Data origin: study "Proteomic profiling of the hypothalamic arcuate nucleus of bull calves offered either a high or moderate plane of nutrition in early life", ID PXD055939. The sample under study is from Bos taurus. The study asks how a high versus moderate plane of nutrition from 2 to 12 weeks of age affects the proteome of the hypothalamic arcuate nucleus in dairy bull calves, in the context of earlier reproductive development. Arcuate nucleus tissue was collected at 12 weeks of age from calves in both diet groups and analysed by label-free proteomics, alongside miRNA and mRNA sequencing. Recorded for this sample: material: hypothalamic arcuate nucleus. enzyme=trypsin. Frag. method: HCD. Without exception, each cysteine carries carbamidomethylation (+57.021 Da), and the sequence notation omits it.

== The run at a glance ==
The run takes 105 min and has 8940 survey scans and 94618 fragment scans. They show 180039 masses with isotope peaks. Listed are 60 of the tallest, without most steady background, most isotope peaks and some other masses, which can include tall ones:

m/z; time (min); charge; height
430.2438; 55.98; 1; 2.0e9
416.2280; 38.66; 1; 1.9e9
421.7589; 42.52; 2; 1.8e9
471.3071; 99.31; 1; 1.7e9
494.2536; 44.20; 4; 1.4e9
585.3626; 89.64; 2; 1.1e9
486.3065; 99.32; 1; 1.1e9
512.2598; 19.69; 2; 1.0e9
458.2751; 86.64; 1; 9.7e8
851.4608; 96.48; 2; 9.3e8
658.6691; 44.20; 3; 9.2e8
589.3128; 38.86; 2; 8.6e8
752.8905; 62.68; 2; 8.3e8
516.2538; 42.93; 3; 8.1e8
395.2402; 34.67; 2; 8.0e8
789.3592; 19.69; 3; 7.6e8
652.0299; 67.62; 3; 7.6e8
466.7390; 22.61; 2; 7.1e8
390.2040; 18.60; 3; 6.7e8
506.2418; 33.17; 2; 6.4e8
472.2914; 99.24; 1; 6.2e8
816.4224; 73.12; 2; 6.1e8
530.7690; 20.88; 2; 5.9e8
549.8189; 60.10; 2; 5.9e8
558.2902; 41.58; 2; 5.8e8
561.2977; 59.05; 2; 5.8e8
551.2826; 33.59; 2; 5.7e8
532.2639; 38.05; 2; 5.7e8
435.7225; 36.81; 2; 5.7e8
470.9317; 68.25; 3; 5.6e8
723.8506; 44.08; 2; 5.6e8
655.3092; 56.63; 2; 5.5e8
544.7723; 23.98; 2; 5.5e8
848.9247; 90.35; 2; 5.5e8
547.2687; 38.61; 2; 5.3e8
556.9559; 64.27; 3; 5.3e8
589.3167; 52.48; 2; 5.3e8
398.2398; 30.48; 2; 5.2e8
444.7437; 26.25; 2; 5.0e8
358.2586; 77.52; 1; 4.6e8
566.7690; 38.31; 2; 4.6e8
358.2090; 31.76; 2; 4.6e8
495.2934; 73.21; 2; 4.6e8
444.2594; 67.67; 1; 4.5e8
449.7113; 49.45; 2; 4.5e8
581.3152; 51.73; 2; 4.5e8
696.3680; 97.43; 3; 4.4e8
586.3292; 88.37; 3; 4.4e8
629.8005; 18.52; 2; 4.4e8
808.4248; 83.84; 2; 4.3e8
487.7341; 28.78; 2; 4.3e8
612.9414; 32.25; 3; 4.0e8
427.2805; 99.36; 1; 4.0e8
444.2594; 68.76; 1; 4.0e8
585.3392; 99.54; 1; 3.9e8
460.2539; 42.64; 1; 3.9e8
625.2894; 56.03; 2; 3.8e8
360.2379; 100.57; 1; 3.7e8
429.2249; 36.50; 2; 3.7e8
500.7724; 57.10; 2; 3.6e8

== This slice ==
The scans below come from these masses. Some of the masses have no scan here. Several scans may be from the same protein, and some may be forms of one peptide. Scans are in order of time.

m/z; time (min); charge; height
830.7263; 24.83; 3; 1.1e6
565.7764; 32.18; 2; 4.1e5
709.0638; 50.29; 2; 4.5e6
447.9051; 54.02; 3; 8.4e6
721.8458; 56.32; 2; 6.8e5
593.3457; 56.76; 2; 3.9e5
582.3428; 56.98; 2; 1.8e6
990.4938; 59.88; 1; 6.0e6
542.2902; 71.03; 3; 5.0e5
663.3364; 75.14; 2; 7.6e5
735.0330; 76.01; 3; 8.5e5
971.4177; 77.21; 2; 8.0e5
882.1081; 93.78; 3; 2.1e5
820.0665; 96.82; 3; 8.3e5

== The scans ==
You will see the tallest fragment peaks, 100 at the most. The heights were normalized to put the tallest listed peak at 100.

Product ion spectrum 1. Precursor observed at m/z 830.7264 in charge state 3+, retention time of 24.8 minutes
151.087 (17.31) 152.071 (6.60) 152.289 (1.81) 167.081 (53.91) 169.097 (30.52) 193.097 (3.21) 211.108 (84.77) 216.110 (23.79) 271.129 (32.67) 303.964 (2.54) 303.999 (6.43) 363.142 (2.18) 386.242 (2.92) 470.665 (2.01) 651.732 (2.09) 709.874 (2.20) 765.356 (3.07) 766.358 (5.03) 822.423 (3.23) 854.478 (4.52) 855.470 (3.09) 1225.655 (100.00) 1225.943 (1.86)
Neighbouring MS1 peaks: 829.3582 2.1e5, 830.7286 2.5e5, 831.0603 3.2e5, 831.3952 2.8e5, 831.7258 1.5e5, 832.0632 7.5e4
Putative peptide: no confident match

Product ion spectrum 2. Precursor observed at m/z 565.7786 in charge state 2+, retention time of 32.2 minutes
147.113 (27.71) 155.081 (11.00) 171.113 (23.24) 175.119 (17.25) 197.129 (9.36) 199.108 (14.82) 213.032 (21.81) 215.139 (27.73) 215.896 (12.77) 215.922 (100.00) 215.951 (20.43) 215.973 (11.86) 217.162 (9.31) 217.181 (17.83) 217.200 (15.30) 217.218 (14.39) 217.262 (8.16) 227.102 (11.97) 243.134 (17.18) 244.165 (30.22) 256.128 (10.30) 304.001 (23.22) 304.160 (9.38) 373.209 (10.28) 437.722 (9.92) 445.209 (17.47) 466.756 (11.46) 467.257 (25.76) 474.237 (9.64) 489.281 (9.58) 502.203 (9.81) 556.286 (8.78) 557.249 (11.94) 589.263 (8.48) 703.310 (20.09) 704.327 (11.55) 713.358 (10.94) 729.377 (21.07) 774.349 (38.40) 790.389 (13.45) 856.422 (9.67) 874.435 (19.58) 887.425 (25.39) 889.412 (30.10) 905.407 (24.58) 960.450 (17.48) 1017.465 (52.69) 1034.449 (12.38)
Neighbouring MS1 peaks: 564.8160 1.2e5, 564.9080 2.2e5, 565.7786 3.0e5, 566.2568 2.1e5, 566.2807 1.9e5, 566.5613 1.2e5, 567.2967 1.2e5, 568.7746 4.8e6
Putative peptide: IGACELNEPK
Reliability: 99%
Protein: ATP-dependent RNA helicase DHX29 (DHX29, E1B9N7)
Annotated peaks:
m/z 147.113: y1
m/z 171.113: b2
m/z 244.165: y2
m/z 373.209: y3
m/z 445.209: y7(2+)
m/z 729.377: y6
m/z 889.412: y7
m/z 960.450: y8
m/z 1017.465: y9

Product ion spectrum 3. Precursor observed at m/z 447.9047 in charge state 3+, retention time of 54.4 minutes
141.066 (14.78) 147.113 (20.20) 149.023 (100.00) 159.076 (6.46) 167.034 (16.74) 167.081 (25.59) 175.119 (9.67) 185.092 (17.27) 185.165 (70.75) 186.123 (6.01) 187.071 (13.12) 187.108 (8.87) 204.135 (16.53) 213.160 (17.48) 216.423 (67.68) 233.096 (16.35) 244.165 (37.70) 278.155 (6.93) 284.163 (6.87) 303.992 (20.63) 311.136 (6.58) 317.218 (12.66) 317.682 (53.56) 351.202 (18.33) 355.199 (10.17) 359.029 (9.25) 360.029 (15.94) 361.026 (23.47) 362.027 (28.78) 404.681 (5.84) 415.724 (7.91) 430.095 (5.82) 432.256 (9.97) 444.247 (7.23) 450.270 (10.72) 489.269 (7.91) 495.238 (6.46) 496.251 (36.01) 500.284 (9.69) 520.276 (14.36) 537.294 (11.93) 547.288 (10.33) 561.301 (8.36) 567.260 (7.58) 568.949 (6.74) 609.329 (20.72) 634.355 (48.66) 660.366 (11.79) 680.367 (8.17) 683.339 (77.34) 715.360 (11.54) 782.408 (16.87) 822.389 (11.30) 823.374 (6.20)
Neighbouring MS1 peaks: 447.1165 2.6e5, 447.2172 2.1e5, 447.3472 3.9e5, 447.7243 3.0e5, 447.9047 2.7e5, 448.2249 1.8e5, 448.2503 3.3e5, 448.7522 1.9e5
Putative peptide: unassigned

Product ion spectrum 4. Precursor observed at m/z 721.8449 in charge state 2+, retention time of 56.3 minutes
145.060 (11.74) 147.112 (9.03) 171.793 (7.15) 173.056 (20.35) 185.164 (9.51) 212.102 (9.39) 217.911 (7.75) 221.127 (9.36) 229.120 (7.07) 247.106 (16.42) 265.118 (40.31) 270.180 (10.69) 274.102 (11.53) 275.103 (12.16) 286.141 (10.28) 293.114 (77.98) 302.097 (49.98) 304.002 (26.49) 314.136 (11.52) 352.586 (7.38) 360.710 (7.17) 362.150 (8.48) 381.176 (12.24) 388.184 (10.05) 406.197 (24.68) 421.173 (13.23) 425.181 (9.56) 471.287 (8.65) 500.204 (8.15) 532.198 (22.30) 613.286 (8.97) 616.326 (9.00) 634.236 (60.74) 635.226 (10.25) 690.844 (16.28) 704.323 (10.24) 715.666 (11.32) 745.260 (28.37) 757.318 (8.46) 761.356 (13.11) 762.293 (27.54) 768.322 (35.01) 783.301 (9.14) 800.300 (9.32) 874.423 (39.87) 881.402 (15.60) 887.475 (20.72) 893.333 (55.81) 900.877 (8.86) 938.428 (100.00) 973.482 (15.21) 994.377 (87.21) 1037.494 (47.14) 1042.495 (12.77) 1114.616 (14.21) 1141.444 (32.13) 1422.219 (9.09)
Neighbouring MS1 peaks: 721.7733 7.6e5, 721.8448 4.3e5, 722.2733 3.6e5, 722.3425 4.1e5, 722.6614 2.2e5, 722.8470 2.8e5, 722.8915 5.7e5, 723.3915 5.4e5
Putative peptide: EYIVGLSM(ox)ETER
Reliability: 90%
Protein: Coatomer subunit alpha (COPA, Q27954)
Annotated peaks:
m/z 265.118: a2
m/z 270.180: IVG internal
m/z 275.103: b2-18
m/z 293.114: b2
m/z 388.184: b3-18
m/z 406.197: b3
m/z 704.323: y6-64
m/z 768.322: y6
m/z 874.423: y8-64
m/z 881.402: y7
m/z 938.428: y8
m/z 1037.494: y9

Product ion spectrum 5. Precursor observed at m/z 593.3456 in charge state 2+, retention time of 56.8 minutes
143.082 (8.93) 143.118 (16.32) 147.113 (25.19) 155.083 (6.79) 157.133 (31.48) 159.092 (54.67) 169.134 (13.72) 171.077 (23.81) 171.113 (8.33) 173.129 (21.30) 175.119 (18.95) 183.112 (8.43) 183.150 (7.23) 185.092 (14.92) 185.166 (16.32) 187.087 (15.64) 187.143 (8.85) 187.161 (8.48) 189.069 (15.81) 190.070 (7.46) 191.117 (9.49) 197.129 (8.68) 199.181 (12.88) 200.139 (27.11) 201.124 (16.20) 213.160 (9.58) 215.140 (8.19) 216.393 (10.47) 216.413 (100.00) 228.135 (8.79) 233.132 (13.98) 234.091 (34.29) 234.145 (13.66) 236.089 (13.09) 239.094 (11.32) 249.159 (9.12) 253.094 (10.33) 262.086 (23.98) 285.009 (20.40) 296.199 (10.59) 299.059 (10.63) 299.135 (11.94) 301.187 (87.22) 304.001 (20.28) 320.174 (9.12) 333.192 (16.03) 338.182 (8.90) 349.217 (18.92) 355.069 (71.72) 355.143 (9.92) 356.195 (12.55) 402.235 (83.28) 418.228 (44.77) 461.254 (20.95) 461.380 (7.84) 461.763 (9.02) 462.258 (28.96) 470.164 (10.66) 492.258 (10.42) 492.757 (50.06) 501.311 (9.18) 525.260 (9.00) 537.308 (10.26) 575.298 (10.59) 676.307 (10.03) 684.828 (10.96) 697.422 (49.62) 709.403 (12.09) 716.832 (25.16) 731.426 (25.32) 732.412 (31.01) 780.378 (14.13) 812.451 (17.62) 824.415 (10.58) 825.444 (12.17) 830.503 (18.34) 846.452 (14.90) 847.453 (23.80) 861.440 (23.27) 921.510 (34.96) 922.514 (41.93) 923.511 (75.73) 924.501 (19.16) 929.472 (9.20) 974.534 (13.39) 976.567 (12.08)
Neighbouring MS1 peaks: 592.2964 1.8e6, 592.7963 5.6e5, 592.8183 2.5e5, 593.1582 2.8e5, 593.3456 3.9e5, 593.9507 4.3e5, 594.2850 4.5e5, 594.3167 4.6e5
Putative peptide: NLQVTIVPSSK
Reliability: 90%
Protein: SID1 transmembrane family member 1 (SIDT1, A0AAA9RWZ1)
Annotated peaks:
m/z 147.113: y1
m/z 200.139: a2
m/z 228.135: b2
m/z 234.145: y2
m/z 338.182: b3-18
m/z 356.195: b3
m/z 418.228: y4
m/z 731.426: y7
m/z 830.503: y8

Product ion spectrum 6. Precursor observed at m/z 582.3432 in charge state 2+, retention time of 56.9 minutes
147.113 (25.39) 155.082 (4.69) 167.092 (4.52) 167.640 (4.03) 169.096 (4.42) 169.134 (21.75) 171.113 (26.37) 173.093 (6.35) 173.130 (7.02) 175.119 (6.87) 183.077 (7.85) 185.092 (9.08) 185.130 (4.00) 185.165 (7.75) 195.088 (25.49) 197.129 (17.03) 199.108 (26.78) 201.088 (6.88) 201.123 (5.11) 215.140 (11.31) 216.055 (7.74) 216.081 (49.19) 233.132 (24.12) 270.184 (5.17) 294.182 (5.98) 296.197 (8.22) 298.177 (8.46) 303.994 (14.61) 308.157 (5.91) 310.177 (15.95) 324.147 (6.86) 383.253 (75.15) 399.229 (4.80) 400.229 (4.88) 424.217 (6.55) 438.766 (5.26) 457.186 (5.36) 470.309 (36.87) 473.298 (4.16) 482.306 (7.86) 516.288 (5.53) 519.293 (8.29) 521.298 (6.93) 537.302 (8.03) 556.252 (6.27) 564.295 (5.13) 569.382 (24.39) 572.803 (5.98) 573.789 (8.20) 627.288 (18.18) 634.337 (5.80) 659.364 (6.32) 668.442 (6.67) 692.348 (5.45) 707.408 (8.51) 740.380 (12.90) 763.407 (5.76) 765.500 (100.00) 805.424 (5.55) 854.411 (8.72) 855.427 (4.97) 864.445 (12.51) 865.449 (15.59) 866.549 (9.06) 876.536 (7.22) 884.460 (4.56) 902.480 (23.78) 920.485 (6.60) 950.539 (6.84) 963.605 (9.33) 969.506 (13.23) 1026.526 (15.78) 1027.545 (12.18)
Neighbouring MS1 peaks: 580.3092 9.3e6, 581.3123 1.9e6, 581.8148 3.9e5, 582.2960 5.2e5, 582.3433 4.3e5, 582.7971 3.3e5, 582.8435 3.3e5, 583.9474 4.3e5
Putative peptide: EAPTPVVPVVR
Reliability: 99%
Protein: Ubiquitin carboxyl-terminal hydrolase 39 (USP39, A6QQX8)
Annotated peaks:
m/z 173.093: a2
m/z 175.119: y1
m/z 183.077: b2-18
m/z 201.088: b2
m/z 296.197: PVV internal
m/z 298.177: TPV internal
m/z 383.253: y7(2+)
m/z 470.309: y4
m/z 473.298: y9-18(2+)
m/z 482.306: y9(2+)
m/z 569.382: y5
m/z 668.442: y6
m/z 765.500: y7
m/z 866.549: y8
m/z 963.605: y9
Likely also present: HGFDVALNYK (2+, m/z 582.30): y1 147.113, b2 195.088, y2 310.177, b4 457.186, y4 537.302, b5 556.252, b6 627.288, y6 707.408, b7 740.380, y8 969.506, y9 1026.526

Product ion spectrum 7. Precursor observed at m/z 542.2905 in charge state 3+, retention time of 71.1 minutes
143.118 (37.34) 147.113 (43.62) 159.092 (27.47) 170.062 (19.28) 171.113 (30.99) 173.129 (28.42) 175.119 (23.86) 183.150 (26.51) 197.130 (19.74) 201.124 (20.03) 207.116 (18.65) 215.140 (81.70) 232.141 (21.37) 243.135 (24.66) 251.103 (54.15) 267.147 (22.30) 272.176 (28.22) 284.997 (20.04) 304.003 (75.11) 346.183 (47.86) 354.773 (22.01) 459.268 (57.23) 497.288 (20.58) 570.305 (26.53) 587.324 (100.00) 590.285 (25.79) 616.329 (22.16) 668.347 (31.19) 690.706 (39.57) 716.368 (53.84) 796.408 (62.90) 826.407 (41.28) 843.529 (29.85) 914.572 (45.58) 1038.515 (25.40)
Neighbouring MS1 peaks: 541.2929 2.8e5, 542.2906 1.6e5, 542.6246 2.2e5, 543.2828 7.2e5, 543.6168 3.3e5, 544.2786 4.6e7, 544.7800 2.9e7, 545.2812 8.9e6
Putative peptide: NGVHFLQLEQINGR
Reliability: 99%
Protein: Prolactin regulatory element-binding protein (PREB, A0AAA9RV38)
Annotated peaks:
m/z 175.119: y1
m/z 232.141: y2
m/z 346.183: y3
m/z 459.268: y4
m/z 497.288: VHFL internal
m/z 570.305: y5-17
m/z 587.324: y5
m/z 668.347: b6
m/z 716.368: y6
m/z 796.408: b7

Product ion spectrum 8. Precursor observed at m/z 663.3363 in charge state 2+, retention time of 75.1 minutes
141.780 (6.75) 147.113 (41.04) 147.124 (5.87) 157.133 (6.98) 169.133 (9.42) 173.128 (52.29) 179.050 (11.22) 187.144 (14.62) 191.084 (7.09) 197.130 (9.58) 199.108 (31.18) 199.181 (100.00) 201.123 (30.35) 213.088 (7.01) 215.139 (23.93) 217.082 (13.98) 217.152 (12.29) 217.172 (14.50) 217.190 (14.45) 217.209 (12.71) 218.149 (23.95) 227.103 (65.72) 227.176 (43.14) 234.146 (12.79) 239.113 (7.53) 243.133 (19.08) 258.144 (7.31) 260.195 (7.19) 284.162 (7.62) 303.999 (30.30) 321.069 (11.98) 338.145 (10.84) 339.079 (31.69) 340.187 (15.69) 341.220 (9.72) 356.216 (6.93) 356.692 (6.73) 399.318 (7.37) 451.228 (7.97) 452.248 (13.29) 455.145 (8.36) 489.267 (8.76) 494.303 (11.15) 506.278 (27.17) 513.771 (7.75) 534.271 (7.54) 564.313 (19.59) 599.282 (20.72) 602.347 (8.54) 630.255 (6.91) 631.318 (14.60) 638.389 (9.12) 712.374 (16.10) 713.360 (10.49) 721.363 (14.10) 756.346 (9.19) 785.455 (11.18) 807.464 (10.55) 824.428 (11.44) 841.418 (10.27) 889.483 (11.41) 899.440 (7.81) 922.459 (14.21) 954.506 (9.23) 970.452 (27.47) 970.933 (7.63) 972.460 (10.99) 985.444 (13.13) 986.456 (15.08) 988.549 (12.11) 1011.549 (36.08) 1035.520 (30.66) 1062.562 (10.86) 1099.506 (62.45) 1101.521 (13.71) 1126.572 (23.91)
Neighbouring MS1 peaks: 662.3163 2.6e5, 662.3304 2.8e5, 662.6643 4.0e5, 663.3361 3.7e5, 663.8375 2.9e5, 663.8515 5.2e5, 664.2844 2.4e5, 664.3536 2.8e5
Putative peptide: LLEEEIM(ox)AFSK
Reliability: 99%
Protein: Septin-10 (SEPTIN10, Q2KJB1)
Annotated peaks:
m/z 147.113: y1
m/z 199.181: a2
m/z 227.176: b2
m/z 234.146: y2
m/z 356.216: b3
m/z 356.692: y6(2+)
m/z 452.248: y4
m/z 599.282: y5
m/z 712.374: y6
m/z 841.418: y7
m/z 970.452: y8
m/z 1099.506: y9

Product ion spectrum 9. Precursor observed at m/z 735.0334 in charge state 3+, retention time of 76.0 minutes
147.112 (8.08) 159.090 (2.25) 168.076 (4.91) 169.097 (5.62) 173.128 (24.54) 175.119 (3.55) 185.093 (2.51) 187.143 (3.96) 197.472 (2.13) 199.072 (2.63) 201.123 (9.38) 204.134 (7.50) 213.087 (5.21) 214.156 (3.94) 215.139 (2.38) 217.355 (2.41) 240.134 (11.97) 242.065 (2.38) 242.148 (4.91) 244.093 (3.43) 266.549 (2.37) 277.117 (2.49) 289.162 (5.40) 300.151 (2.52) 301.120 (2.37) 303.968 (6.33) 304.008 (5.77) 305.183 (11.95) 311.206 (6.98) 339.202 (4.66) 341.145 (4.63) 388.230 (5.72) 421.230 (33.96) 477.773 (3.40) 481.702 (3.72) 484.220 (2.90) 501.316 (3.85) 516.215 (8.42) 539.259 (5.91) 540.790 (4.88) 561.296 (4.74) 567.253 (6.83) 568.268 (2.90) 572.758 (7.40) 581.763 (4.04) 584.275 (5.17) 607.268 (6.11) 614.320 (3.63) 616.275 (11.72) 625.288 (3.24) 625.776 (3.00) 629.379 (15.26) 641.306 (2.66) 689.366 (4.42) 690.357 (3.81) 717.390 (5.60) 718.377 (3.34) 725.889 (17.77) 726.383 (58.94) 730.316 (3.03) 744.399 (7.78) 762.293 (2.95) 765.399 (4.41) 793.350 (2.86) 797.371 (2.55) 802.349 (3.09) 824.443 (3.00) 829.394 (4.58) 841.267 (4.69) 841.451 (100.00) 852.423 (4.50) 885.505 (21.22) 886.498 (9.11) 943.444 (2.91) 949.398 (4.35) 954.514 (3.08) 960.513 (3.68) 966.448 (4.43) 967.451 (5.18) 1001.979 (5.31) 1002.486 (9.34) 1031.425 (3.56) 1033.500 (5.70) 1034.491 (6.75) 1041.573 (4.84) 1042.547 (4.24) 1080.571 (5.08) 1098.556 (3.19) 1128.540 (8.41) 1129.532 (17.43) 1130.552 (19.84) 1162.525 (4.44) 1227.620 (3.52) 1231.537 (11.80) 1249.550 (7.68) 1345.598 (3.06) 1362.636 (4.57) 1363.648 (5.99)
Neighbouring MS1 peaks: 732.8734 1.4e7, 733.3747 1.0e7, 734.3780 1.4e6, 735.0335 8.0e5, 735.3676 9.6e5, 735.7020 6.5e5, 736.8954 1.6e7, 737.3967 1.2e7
Putative peptide: SLTM(ox)SGHVGFESLPDQLVNR
Reliability: 98%
Protein: Septin-10 (SEPTIN10, Q2KJB1)
Annotated peaks:
m/z 173.128: a2
m/z 175.119: y1
m/z 185.093: PD-28 internal
m/z 187.143: LT-28 internal
m/z 201.123: b2
m/z 213.087: PD internal
m/z 214.156: QL-28 internal
m/z 215.139: LT internal
m/z 242.148: QL internal
m/z 244.093: DQ internal
m/z 277.117: FE internal
m/z 289.162: y2
m/z 341.145: PDQ internal
m/z 388.230: y3
m/z 421.230: y7(2+)
m/z 477.773: y8(2+)
m/z 501.316: y4
m/z 572.758: b11-18(2+)
m/z 581.763: b11(2+)
m/z 616.275: b12-18(2+)
m/z 629.379: y5
m/z 726.383: y6-18
m/z 730.316: b7
m/z 744.399: y6
m/z 829.394: b8
m/z 841.451: y7
m/z 1001.979: y18(2+)
m/z 1002.486: y18(2+) isotope
m/z 1041.573: y9
m/z 1162.525: b11
m/z 1231.537: b12-18
m/z 1249.550: b12
m/z 1362.636: b13
m/z 1363.648: b13 isotope

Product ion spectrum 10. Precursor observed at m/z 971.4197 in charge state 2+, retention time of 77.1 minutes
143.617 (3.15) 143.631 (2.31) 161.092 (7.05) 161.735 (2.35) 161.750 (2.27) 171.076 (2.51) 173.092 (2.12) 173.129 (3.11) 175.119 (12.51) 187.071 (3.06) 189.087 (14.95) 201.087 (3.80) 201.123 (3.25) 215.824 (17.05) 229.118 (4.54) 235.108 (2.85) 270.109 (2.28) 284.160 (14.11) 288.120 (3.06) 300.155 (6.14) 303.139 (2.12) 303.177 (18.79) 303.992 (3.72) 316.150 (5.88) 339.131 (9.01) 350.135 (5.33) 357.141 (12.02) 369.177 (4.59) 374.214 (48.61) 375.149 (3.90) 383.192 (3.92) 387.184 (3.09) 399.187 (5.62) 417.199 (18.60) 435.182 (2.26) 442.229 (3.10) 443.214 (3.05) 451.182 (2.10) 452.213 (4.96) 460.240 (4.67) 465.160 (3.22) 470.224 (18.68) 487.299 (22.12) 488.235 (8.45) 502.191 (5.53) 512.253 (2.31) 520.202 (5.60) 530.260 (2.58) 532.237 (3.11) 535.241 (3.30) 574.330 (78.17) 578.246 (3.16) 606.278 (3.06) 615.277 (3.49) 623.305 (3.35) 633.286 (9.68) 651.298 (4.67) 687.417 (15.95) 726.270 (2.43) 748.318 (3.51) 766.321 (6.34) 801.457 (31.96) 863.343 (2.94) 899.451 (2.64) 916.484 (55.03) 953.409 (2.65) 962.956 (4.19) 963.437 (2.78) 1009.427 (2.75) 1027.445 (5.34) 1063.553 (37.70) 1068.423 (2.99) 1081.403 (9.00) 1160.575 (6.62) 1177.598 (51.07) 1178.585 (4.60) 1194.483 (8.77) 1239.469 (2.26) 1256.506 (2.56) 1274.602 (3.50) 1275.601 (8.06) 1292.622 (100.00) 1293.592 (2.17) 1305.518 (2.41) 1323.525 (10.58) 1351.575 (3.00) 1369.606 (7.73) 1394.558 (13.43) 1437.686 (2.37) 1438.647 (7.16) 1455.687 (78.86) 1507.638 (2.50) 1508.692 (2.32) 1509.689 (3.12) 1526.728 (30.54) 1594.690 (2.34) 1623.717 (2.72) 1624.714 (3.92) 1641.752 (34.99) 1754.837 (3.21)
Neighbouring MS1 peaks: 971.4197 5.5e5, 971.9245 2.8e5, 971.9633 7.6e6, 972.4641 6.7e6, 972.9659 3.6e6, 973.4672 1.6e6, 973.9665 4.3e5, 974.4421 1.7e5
Putative peptide: EAFSLAELCEEEEEEK
Reliability: 90%
Protein: Protein FAM114A2 (FAM114A1, Q2T9N1)
Annotated peaks:
m/z 173.092: a2
m/z 201.087: b2
m/z 387.184: y3-18
m/z 435.182: b4
m/z 530.260: b5-18
m/z 1081.403: y8
m/z 1194.483: y9
m/z 1305.518: y10-18
m/z 1323.525: y10
m/z 1394.558: y11
m/z 1507.638: y12
m/z 1594.690: y13
Likely also present: TSIDAYDNFDNISLAQR (2+, m/z 971.96): y1 175.119, b2 189.087, y2 303.177, y3 374.214, b4 417.199, y4 487.299, b5 488.235, y5 574.330, b6 651.298, y6 687.417, b7 766.321, y7 801.457, y8 916.484, y9 1063.553, y10 1177.598, b11 1256.506, y11 1292.622, y12 1455.687, y13 1526.728, y14 1641.752, y15 1754.837

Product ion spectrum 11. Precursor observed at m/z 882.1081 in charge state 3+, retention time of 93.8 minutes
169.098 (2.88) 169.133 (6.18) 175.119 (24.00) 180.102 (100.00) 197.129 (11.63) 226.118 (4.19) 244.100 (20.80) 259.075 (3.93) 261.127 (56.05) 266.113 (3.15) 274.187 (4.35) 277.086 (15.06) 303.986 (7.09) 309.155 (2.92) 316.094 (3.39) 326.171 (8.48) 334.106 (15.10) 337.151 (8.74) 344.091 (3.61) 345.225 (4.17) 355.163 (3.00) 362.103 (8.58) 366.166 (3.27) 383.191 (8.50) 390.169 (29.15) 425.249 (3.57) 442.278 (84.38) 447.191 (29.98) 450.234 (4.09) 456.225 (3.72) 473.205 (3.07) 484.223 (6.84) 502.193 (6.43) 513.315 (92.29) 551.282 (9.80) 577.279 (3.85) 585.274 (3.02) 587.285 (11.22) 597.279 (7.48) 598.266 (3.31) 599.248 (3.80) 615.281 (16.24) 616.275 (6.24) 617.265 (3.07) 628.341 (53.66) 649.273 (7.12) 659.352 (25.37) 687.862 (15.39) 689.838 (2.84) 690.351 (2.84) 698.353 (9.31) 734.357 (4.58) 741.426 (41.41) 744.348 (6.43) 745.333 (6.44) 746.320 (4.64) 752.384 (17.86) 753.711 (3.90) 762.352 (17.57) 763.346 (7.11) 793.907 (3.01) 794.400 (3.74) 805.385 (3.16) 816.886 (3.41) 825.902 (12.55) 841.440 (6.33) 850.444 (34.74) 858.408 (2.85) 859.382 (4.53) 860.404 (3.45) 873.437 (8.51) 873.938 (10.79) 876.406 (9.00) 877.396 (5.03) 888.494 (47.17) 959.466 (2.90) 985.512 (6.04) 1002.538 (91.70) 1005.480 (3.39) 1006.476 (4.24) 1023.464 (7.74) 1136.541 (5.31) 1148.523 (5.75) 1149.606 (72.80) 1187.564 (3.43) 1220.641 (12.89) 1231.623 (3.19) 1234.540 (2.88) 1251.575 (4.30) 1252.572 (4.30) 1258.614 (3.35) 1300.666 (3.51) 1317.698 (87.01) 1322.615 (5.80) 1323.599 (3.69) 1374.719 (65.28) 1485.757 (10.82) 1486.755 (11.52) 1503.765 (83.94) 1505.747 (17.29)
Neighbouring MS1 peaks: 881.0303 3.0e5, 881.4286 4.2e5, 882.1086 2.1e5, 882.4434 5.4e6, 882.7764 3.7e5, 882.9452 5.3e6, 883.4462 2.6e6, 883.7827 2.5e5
Putative peptide: none found

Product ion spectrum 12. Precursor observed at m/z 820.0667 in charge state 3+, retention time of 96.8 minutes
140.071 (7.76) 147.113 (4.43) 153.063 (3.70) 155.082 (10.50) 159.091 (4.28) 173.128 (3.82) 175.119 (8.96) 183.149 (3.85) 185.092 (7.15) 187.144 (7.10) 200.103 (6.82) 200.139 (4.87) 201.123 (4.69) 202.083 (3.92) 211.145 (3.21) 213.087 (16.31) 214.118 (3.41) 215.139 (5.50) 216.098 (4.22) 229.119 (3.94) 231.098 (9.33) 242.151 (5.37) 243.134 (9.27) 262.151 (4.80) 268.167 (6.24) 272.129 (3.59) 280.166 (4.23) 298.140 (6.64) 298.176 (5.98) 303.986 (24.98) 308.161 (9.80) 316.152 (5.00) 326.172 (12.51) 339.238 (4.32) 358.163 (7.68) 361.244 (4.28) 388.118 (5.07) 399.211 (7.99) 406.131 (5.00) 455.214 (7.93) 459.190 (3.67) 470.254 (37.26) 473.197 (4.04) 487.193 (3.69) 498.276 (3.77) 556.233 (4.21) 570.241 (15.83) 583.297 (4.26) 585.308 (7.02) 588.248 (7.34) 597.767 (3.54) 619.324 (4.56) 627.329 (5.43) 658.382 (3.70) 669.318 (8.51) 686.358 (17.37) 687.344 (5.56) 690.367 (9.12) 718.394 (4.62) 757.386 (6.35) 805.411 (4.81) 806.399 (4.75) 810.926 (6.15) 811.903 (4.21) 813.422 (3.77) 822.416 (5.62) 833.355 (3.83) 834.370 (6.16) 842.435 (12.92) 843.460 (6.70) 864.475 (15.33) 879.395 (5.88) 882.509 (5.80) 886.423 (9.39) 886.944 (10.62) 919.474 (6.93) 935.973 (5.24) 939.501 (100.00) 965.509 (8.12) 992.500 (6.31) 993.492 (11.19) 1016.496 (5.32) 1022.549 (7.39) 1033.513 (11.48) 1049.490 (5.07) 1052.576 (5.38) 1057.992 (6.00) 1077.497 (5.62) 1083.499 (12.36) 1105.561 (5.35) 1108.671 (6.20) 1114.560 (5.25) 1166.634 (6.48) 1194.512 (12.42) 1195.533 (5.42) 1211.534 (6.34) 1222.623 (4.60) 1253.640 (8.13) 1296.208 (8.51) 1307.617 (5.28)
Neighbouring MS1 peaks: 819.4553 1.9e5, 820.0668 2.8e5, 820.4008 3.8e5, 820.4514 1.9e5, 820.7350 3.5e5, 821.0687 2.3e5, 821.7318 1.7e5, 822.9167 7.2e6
Putative peptide: ETIEDVEEM(ox)LSNLPGVTSVHSR
Reliability: 99%
Protein: 26S proteasome non-ATPase regulatory subunit 13 (PSMD13, Q5E964)
Annotated peaks:
m/z 155.082: PG internal
m/z 173.128: LS-28 internal
m/z 175.119: y1
m/z 183.149: LP-28 internal
m/z 187.144: TI-28 internal
m/z 201.123: LS internal
m/z 202.083: SN internal
m/z 211.145: LP internal
m/z 213.087: b2-18
m/z 215.139: TI internal
m/z 229.119: VE internal
m/z 231.098: b2
m/z 243.134: IE internal
m/z 262.151: y2
m/z 268.167: LPG internal
m/z 326.172: b3-18
m/z 358.163: IED internal
m/z 399.211: y3
m/z 455.214: b4-18
m/z 470.254: y9(2+)
m/z 498.276: y4
m/z 570.241: b5-18
m/z 585.308: y5
m/z 588.248: b5
m/z 627.329: y12(2+)
m/z 669.318: b6-18
m/z 686.358: y6
m/z 757.386: y14(2+)
m/z 842.435: y8
m/z 886.423: y16(2+)
m/z 935.973: y17(2+)
m/z 939.501: y9
m/z 993.492: y18(2+)
m/z 1049.490: y19-17(2+)
m/z 1052.576: y10
m/z 1057.992: y19(2+)
m/z 1105.561: y20-18(2+)
m/z 1114.560: y20(2+)
m/z 1166.634: y11
m/z 1253.640: y12

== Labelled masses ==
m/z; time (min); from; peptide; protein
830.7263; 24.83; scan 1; unknown; -
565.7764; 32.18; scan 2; IGACELNEPK; DHX29
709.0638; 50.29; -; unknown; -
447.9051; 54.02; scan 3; unknown; -
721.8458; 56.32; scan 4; EYIVGLSM(ox)ETER; COPA
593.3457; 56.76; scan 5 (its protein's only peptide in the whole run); NLQVTIVPSSK; SIDT1 (rests on one peptide)
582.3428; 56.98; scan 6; EAPTPVVPVVR; USP39
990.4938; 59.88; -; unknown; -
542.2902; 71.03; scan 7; NGVHFLQLEQINGR; PREB
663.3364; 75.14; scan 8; LLEEEIM(ox)AFSK; SEPTIN10
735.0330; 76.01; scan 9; SLTM(ox)SGHVGFESLPDQLVNR; SEPTIN10
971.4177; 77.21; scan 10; EAFSLAELCEEEEEEK; FAM114A1
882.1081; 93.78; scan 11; unknown; -
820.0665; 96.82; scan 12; ETIEDVEEM(ox)LSNLPGVTSVHSR; PSMD13

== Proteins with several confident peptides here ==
- Scans 8 and 9: 2 peptides of Septin-10 (SEPTIN10, Q2KJB1). These scans cover residues 39-58 and 411-421 of its 453 residues.